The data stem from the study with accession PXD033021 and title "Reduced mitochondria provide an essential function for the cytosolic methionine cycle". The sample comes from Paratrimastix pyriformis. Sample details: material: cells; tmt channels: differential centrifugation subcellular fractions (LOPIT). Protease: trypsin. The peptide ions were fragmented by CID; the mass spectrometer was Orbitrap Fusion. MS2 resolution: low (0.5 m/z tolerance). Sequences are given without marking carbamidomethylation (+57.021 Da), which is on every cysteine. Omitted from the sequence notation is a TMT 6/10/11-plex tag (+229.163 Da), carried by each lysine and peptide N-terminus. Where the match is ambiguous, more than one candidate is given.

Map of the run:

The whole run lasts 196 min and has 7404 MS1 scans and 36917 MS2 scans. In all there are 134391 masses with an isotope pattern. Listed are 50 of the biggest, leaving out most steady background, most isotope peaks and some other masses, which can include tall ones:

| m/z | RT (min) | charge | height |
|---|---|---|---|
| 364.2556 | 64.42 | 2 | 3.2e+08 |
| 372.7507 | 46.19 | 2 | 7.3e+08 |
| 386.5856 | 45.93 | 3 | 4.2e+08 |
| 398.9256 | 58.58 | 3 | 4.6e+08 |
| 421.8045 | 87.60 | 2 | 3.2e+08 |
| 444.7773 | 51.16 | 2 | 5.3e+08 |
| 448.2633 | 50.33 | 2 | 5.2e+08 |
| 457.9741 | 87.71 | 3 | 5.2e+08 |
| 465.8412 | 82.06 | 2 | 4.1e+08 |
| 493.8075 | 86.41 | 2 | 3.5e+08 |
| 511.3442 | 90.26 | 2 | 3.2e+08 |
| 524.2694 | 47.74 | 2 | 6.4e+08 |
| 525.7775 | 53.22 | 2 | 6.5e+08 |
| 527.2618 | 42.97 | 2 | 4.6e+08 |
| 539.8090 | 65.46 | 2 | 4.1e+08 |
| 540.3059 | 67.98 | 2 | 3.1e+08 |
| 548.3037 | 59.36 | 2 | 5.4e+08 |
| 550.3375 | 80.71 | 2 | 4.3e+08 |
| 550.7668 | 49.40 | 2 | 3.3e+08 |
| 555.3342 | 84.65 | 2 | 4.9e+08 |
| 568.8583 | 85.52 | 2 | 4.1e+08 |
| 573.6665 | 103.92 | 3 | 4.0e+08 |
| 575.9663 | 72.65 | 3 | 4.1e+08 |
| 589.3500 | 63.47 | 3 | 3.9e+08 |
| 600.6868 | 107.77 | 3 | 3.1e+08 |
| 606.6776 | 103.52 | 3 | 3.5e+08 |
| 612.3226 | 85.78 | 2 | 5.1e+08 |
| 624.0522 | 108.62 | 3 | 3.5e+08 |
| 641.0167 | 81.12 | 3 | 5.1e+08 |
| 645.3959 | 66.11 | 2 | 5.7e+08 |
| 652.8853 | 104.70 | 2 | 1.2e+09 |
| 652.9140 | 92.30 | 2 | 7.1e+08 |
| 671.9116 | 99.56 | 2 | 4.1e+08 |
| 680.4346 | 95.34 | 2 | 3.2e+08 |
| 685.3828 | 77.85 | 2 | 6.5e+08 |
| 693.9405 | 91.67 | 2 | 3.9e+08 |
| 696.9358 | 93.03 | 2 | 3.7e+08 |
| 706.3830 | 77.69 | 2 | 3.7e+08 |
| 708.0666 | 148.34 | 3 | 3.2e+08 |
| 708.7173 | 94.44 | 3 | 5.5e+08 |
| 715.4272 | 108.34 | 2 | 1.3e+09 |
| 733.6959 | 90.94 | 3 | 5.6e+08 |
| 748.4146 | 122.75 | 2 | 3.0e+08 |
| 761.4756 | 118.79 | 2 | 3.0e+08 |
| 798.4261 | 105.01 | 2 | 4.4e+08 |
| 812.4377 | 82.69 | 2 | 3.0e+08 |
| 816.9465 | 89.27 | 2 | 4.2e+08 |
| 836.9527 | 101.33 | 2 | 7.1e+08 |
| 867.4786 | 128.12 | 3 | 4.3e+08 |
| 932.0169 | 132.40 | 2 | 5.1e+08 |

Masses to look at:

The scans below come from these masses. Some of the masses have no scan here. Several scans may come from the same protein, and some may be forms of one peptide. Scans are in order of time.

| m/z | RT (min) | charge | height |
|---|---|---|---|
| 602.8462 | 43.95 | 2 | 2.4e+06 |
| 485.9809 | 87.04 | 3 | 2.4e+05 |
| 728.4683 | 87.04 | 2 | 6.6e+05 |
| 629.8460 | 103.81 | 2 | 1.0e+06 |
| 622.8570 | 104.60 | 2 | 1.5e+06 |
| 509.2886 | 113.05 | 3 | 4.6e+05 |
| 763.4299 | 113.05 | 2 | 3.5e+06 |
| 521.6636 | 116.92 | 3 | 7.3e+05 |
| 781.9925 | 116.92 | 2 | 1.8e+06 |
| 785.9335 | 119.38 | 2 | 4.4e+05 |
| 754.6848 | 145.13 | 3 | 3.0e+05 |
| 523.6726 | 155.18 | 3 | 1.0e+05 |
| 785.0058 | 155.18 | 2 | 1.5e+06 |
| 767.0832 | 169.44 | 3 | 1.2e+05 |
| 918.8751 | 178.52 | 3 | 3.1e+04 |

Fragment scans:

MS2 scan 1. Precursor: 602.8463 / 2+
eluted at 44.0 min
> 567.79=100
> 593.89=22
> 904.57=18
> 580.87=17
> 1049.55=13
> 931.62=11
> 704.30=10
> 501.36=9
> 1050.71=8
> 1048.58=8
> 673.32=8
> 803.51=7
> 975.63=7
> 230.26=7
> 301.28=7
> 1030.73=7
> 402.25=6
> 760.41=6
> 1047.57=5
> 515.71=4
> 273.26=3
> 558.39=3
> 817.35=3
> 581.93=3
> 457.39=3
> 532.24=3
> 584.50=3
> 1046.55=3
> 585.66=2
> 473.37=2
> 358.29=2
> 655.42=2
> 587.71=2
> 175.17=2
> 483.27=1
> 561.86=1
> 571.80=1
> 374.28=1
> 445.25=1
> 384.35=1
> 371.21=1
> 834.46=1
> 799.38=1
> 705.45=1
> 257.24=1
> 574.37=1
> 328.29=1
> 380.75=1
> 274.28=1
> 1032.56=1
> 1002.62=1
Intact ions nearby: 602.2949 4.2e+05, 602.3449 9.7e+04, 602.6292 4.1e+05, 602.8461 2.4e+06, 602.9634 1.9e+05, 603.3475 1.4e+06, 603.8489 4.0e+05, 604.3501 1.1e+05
Ions assigned: 593.89 = prec-18^2, 904.57 = y9, 931.62 = b8, 704.30 = y7, 501.36 = b3, 673.32 = b5, 803.51 = y8, 301.28 = b1, 1030.73 = b9, 402.25 = b2, 760.41 = b6, 273.26 = a1, 817.35 = b7, 532.24 = y5, 584.50 = b4-18, 473.37 = a3, 705.45 = y7 13C
Call: ATVTASGNVR, very high

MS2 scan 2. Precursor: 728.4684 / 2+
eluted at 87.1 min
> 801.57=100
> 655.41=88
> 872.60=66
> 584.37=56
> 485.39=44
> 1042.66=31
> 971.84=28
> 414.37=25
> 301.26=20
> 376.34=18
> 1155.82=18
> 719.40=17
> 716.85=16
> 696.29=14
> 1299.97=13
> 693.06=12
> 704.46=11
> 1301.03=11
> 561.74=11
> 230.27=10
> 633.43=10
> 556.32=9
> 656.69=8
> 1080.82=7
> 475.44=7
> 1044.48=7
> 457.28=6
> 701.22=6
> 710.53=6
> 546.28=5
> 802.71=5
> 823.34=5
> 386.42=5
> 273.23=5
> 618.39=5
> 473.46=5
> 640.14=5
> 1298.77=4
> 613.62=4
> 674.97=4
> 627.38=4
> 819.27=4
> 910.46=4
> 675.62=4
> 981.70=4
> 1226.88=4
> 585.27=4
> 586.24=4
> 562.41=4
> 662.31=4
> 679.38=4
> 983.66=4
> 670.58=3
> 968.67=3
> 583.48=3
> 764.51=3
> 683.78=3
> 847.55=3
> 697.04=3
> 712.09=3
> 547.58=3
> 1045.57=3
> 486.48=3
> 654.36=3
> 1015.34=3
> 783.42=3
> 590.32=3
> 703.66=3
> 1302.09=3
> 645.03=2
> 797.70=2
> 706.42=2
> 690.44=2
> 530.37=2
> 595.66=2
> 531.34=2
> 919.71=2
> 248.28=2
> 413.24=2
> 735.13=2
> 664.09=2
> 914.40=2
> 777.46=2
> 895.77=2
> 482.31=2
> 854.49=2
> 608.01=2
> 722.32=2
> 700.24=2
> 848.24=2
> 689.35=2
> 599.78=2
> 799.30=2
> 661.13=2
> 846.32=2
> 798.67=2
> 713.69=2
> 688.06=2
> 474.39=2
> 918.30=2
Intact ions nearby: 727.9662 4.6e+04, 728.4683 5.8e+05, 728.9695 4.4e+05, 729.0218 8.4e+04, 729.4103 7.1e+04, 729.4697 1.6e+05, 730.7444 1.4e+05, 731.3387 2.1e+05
Ions assigned: 801.57 = y6, 655.41 = b5, 872.60 = y7, 584.37 = b4, 485.39 = b3, 1042.66 = y9, 971.84 = y8, 414.37 = b2, 301.26 = b1, 376.34 = y1, 1155.82 = y10, 719.40 = prec-18^2, 704.46 = y5, 633.43 = y4, 556.32 = a4, 1080.82 = b10, 475.44 = y2, 802.71 = y6 13C, 386.42 = a2, 273.23 = a1, 981.70 = b9, 585.27 = b4 13C, 854.49 = y7-18
Call: AIAVAPASAVK, very high

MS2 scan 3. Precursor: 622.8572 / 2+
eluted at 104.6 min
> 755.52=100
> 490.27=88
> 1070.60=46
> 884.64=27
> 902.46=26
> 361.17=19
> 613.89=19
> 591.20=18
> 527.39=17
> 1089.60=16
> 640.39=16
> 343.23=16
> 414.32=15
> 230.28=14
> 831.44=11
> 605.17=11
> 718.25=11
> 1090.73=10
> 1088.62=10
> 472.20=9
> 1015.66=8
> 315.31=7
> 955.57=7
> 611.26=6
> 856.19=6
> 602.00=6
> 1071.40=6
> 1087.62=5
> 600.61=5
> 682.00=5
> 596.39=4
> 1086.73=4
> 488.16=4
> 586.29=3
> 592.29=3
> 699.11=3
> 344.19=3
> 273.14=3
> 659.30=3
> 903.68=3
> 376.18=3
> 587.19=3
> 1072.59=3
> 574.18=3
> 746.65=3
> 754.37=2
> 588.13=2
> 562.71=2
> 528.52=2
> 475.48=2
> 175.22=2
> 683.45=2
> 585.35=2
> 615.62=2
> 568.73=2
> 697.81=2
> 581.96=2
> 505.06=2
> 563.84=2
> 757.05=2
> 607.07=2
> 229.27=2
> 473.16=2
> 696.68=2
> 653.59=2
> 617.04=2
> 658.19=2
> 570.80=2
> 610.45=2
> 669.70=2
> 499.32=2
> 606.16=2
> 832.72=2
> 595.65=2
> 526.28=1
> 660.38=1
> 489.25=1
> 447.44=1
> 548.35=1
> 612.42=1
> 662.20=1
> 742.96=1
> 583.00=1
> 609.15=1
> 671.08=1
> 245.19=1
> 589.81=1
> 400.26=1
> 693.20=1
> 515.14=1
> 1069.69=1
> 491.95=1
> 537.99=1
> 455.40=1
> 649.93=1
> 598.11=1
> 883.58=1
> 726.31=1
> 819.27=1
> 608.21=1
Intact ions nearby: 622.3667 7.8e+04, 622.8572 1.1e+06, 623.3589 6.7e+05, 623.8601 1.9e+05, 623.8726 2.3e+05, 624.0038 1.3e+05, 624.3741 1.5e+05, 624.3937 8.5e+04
Ions assigned: 755.52 = b5, 490.27 = y4, 1070.60 = b8, 884.64 = b6, 902.46 = y8, 361.17 = y3, 613.89 = prec-18^2, 527.39 = b3, 640.39 = b4, 343.23 = b1, 414.32 = b2, 831.44 = y7, 605.17 = y5, 718.25 = y6, 472.20 = y4-18, 315.31 = a1, 955.57 = b7, 1071.40 = b8 13C, 273.14 = y2-17, 528.52 = b3 13C, 175.22 = y1, 606.16 = y5 13C
Call: LALLDEADR, very high

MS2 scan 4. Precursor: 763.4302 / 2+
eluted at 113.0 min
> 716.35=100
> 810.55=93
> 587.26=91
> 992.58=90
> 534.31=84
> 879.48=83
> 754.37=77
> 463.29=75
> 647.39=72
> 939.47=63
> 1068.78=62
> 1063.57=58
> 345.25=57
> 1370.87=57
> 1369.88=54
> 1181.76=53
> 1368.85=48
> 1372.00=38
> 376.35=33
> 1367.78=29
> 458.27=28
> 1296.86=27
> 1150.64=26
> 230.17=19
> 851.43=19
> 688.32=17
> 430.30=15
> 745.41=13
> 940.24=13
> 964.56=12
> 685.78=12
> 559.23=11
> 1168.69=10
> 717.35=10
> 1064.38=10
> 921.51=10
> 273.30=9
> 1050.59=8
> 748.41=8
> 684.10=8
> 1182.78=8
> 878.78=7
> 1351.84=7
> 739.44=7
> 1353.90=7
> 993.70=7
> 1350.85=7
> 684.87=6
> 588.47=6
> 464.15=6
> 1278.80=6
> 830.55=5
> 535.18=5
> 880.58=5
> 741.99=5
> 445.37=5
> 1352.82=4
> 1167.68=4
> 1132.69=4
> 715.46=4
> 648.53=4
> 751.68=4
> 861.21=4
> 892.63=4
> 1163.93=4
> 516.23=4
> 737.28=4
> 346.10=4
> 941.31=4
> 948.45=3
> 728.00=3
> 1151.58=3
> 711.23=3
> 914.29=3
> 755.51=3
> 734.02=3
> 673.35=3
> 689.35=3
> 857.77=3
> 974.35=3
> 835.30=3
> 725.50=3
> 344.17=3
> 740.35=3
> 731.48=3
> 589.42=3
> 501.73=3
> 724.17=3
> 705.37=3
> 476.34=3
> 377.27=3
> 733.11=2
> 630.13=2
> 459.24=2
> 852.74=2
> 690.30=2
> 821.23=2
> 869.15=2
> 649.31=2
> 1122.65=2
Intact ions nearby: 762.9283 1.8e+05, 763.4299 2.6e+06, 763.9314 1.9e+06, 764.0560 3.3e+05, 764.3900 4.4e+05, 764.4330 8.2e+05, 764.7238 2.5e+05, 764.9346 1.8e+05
Ions assigned: 716.35 = b4, 810.55 = y5, 587.26 = b3, 992.58 = b6, 534.31 = y3, 879.48 = b5, 754.37 = prec-18^2, 463.29 = y2, 647.39 = y4, 939.47 = y6, 1068.78 = y7, 1063.57 = b7, 345.25 = b1, 1181.76 = y8, 376.35 = y1, 458.27 = b2, 1150.64 = b8, 851.43 = a5, 688.32 = a4, 430.30 = a2, 964.56 = a6, 559.23 = a3, 717.35 = b4 13C, 1064.38 = b7 13C, 921.51 = y6-18, 1050.59 = y7-18, 1182.78 = y8 13C, 993.70 = b6 13C, 464.15 = y2 13C, 535.18 = y3 13C, 880.58 = b5 13C, 445.37 = y2-18, 1132.69 = b8-18, 648.53 = y4 13C, 1151.58 = b8 13C, 377.27 = y1 13C, 459.24 = b2 13C, 1122.65 = a8
Call: DLEEYLASK, very high

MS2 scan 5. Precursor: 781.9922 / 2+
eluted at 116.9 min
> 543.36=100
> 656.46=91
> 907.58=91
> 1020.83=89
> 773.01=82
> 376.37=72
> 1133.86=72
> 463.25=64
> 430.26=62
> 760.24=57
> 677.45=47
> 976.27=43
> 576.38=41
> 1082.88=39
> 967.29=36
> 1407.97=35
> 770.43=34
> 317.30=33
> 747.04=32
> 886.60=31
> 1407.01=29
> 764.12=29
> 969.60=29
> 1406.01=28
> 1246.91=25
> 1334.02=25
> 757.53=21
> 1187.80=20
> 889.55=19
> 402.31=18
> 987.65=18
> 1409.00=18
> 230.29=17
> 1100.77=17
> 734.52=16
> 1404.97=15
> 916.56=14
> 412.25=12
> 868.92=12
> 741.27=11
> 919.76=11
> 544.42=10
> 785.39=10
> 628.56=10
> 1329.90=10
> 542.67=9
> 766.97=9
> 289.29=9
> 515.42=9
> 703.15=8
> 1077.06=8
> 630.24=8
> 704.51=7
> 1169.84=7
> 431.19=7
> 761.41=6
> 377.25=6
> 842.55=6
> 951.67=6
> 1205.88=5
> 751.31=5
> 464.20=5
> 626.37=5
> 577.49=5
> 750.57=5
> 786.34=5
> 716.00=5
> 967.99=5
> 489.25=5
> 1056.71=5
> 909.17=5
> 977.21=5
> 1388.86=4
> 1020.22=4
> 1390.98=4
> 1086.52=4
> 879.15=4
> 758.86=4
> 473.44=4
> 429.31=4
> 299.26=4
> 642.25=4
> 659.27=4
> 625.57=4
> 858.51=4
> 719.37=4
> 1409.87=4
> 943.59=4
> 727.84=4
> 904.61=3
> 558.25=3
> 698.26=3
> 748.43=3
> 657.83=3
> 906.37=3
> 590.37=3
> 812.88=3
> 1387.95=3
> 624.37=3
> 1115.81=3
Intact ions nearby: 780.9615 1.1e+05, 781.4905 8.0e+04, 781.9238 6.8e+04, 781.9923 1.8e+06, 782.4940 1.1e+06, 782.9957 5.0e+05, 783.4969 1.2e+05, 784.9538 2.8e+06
Ions assigned: 543.36 = b3, 656.46 = b4, 907.58 = y6, 1020.83 = y7, 773.01 = prec-18^2, 376.37 = y1, 1133.86 = y8, 463.25 = y2, 430.26 = b2, 677.45 = y4, 576.38 = y3, 317.30 = b1, 886.60 = b6, 969.60 = b7-18, 1246.91 = y9, 757.53 = a5, 1187.80 = b9, 889.55 = y6-18, 402.31 = a2, 987.65 = b7, 1100.77 = b8, 412.25 = b2-18, 544.42 = b3 13C, 785.39 = b5, 628.56 = a4, 289.29 = a1, 515.42 = a3, 1169.84 = b9-18, 431.19 = b2 13C, 377.25 = y1 13C, 464.20 = y2 13C, 577.49 = y3 13C, 786.34 = b5 13C, 1115.81 = y8-18
Call: SILLETTLSK, very high

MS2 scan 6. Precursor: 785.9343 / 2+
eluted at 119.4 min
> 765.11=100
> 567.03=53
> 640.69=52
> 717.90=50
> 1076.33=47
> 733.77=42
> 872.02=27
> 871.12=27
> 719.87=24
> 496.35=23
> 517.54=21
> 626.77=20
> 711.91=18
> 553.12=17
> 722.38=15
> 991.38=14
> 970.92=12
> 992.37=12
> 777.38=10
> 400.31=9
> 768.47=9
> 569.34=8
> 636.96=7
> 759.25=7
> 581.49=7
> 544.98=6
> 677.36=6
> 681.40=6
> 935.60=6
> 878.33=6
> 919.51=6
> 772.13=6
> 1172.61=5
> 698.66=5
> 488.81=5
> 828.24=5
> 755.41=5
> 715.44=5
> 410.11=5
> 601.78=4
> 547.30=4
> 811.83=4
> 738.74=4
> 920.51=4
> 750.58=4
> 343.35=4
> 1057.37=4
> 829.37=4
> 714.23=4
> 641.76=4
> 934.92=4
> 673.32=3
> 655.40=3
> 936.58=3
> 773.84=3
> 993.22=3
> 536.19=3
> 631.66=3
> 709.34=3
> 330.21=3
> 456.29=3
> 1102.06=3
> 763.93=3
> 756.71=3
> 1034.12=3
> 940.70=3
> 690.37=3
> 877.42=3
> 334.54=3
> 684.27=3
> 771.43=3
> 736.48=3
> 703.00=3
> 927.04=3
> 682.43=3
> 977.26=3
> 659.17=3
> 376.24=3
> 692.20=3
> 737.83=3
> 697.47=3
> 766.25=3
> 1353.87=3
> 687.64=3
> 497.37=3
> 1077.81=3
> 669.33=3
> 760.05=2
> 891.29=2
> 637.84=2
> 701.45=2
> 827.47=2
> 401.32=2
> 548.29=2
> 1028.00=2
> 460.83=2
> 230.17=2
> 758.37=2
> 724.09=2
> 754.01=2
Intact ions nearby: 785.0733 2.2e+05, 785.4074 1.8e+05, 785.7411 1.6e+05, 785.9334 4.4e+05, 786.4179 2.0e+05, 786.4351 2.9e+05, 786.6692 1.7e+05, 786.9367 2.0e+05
Ions assigned: none made
Call: unassigned

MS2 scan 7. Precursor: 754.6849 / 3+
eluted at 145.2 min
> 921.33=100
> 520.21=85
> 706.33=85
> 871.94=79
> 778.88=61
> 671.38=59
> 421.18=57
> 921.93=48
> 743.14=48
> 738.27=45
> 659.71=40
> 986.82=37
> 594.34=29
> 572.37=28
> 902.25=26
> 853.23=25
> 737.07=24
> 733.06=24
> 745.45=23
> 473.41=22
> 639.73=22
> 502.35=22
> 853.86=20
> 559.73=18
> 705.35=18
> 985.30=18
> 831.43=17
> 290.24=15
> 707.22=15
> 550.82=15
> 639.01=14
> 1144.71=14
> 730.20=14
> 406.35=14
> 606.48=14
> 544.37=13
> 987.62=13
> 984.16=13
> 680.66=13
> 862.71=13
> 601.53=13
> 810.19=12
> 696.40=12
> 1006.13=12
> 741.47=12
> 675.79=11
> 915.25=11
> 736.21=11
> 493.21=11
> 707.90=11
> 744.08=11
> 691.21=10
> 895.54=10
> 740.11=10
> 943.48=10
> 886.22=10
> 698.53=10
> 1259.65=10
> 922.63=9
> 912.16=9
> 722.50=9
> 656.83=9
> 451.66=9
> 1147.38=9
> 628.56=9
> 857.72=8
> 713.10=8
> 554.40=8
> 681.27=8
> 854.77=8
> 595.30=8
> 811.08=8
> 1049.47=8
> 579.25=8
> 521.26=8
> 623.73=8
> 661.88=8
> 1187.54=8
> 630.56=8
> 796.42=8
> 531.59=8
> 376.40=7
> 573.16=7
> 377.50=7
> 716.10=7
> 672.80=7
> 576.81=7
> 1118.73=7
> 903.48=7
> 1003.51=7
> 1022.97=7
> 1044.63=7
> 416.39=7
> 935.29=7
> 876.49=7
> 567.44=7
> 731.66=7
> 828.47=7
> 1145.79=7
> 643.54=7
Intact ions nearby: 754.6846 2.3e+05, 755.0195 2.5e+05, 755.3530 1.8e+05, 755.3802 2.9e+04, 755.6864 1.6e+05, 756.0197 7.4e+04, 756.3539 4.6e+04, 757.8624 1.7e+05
Ions assigned: 921.33 = b14^2, 520.21 = y4, 706.33 = y5, 871.94 = b13^2, 778.88 = b12^2, 671.38 = b5, 421.18 = y3, 986.82 = b15^2, 572.37 = b4, 473.41 = b3, 639.73 = b10^2, 502.35 = b8^2, 559.73 = b9^2, 705.35 = b11^2, 831.43 = b6, 290.24 = y2, 707.22 = y5 13C, 550.82 = b9-18^2, 544.37 = a4, 895.54 = y14^2, 681.27 = y10^2, 521.26 = y4 13C, 796.42 = y12^2, 1003.51 = b8, 1044.63 = b16^2
Call: AATVVCATDCMFWVMDR, very high

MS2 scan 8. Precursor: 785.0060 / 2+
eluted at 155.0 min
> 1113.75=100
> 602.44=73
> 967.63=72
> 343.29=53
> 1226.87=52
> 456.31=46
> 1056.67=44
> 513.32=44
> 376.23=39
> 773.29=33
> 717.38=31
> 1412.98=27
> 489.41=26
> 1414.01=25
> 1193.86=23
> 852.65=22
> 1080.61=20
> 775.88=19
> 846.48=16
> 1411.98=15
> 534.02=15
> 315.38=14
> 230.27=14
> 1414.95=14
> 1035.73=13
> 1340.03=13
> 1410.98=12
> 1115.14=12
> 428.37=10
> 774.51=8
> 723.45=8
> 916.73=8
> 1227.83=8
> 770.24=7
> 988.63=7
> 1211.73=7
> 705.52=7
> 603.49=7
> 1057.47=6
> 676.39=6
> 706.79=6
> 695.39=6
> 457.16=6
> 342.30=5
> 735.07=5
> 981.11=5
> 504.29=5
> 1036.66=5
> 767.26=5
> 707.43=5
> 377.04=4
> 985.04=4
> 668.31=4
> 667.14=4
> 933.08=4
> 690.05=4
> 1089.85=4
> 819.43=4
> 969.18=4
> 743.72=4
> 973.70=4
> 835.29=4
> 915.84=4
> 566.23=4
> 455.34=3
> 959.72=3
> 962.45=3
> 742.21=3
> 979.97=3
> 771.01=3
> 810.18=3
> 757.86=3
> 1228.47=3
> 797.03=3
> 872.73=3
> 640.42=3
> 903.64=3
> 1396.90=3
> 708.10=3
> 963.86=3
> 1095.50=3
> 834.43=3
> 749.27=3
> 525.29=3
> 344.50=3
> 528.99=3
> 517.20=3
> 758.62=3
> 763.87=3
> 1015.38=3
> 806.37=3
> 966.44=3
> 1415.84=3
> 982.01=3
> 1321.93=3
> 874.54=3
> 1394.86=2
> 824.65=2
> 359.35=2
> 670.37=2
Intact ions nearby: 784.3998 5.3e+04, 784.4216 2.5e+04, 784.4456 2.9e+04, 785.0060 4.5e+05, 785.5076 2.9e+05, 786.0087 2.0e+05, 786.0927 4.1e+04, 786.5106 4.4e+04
Ions assigned: 1113.75 = y8, 602.44 = y3, 967.63 = b7, 343.29 = b1, 1226.87 = y9, 456.31 = b2, 1056.67 = y7, 513.32 = b3, 376.23 = y1, 717.38 = y4, 489.41 = y2, 1193.86 = b9, 852.65 = b6, 1080.61 = b8, 775.88 = prec-18^2, 846.48 = y5, 315.38 = a1, 428.37 = a2, 723.45 = b5, 1227.83 = y9 13C, 705.52 = b5-18, 603.49 = y3 13C, 457.16 = b2 13C, 377.04 = y1 13C, 959.72 = y6, 359.35 = y1-17
Call: LLGPLEDILK, very high

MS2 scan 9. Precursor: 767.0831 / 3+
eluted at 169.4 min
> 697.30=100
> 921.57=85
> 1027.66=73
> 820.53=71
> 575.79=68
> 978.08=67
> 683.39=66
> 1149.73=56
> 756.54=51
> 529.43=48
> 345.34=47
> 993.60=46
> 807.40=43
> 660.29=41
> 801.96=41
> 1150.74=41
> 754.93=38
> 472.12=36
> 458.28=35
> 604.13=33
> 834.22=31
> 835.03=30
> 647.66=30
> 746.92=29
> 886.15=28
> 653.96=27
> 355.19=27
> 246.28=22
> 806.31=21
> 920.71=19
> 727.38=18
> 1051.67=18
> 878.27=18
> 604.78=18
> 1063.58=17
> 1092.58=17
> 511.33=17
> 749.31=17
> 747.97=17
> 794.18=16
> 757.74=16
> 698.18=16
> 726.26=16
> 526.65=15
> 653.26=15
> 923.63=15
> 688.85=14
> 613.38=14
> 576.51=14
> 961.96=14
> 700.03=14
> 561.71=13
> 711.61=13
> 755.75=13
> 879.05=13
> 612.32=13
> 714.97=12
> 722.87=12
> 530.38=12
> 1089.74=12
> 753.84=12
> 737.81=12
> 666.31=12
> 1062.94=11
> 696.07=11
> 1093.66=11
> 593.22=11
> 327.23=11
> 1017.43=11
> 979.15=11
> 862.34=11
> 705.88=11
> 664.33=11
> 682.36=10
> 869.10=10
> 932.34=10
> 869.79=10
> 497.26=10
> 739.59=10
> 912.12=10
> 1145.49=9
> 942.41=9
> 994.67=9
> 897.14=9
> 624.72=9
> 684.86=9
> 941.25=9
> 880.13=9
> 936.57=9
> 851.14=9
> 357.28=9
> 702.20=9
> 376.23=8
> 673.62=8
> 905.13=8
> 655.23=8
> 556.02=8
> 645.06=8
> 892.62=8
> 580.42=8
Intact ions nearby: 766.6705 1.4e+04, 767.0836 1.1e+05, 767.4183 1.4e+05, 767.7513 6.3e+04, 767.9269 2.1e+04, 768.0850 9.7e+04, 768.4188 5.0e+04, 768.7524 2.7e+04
Ions assigned: 697.30 = b4, 921.57 = b15^2, 1027.66 = b17^2, 820.53 = b13^2, 575.79 = y11^2, 978.08 = b16^2, 1149.73 = y11, 529.43 = y5, 345.34 = y3, 993.60 = y9, 807.40 = y7, 660.29 = y6, 801.96 = y15^2, 472.12 = b2, 458.28 = y4, 604.13 = b9^2, 746.92 = b12^2, 886.15 = b14^2, 653.96 = b10^2, 246.28 = y2, 1051.67 = b7, 1092.58 = y10, 698.18 = b4 13C, 923.63 = b6, 688.85 = y13^2, 711.61 = b11^2, 530.38 = y5 13C, 1093.66 = y10 13C, 497.26 = y9^2, 994.67 = y9 13C
Call: ELPQPEQVGVDAFMALVAR, very high

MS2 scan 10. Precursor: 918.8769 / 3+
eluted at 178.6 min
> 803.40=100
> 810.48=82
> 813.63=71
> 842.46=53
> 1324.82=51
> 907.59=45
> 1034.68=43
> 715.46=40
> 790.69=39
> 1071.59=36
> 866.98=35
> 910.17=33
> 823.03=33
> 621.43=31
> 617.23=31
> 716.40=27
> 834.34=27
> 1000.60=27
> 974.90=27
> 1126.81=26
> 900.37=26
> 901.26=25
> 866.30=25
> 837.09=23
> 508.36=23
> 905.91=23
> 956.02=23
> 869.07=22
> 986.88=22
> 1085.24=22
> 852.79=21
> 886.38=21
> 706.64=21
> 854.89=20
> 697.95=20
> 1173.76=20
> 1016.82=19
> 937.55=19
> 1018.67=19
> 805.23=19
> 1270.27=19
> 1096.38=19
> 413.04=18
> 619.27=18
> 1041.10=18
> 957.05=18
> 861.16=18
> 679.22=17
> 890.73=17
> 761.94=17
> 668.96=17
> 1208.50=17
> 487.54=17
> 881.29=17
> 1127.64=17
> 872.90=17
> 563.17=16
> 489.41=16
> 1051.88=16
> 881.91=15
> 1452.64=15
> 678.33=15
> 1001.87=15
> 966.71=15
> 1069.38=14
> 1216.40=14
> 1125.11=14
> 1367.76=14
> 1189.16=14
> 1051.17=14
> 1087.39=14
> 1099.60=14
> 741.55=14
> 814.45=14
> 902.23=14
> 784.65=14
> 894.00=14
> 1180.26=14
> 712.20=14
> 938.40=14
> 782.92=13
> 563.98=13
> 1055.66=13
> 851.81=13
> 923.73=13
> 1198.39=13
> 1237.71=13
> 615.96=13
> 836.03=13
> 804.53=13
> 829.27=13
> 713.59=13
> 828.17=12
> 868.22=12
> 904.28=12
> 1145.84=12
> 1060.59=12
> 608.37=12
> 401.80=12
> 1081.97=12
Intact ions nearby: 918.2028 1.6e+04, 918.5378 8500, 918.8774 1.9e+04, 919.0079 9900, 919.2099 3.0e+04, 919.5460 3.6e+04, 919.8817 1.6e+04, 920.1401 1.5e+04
Ions assigned: 810.48 = y7, 842.46 = y16^2, 1324.82 = b11, 907.59 = b16-18^2, 715.46 = b5, 1071.59 = b8, 866.98 = b15^2, 617.23 = y11^2, 761.94 = b13^2, 923.73 = y8, 713.59 = y6
Call: EVASVAVWGPVPTPLVIPLNPLTR, high

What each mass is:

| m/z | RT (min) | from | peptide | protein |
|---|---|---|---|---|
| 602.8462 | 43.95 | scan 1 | ATVTASGNVR | cAMP-dependent protein kinase type I regulatory subunit (A0ABQ8UAK6) |
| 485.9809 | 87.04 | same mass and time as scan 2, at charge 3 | AIAVAPASAVK | cAMP-dependent protein kinase type I regulatory subunit (A0ABQ8UAK6) |
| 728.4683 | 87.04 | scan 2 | AIAVAPASAVK | cAMP-dependent protein kinase type I regulatory subunit (A0ABQ8UAK6) |
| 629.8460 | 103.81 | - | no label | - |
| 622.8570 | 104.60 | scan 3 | LALLDEADR | Uncharacterized protein (A0ABQ8UG00) |
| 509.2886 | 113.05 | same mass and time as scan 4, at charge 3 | DLEEYLASK | cAMP-dependent protein kinase type I regulatory subunit (A0ABQ8UAK6) |
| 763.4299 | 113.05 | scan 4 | DLEEYLASK | cAMP-dependent protein kinase type I regulatory subunit (A0ABQ8UAK6) |
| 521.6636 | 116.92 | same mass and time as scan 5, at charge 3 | SILLETTLSK | cAMP-dependent protein kinase type I regulatory subunit (A0ABQ8UAK6) |
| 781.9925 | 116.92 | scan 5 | SILLETTLSK | cAMP-dependent protein kinase type I regulatory subunit (A0ABQ8UAK6) |
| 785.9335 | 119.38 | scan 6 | no label | - |
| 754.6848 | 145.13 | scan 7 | AATVVCATDCMFWVMDR | cAMP-dependent protein kinase type I regulatory subunit (A0ABQ8UAK6) |
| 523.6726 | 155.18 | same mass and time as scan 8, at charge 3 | LLGPLEDILK | cAMP-dependent protein kinase type I regulatory subunit (A0ABQ8UAK6) |
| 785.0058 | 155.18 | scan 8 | LLGPLEDILK | cAMP-dependent protein kinase type I regulatory subunit (A0ABQ8UAK6) |
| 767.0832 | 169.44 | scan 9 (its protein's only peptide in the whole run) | ELPQPEQVGVDAFMALVAR | Rab family GTPase (A0ABQ8UVA4) (rests on one peptide) |
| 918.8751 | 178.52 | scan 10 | EVASVAVWGPVPTPLVIPLNPLTR | Uncharacterized protein (A0ABQ8UG00) |

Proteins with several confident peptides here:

- Scans 1, 2, 4, 5, 7 and 8: 6 peptides of cAMP-dependent protein kinase type I regulatory subunit (PAPYR_9210, A0ABQ8UAK6). These scans cover residues 12-20, 112-122, 227-243, 248-257, 352-361 and 373-382 of its 396 residues.
- Scans 3 and 10: 2 peptides of Uncharacterized protein (PAPYR_6162, A0ABQ8UG00). These scans cover residues 157-180 and 797-805 of its 1413 residues.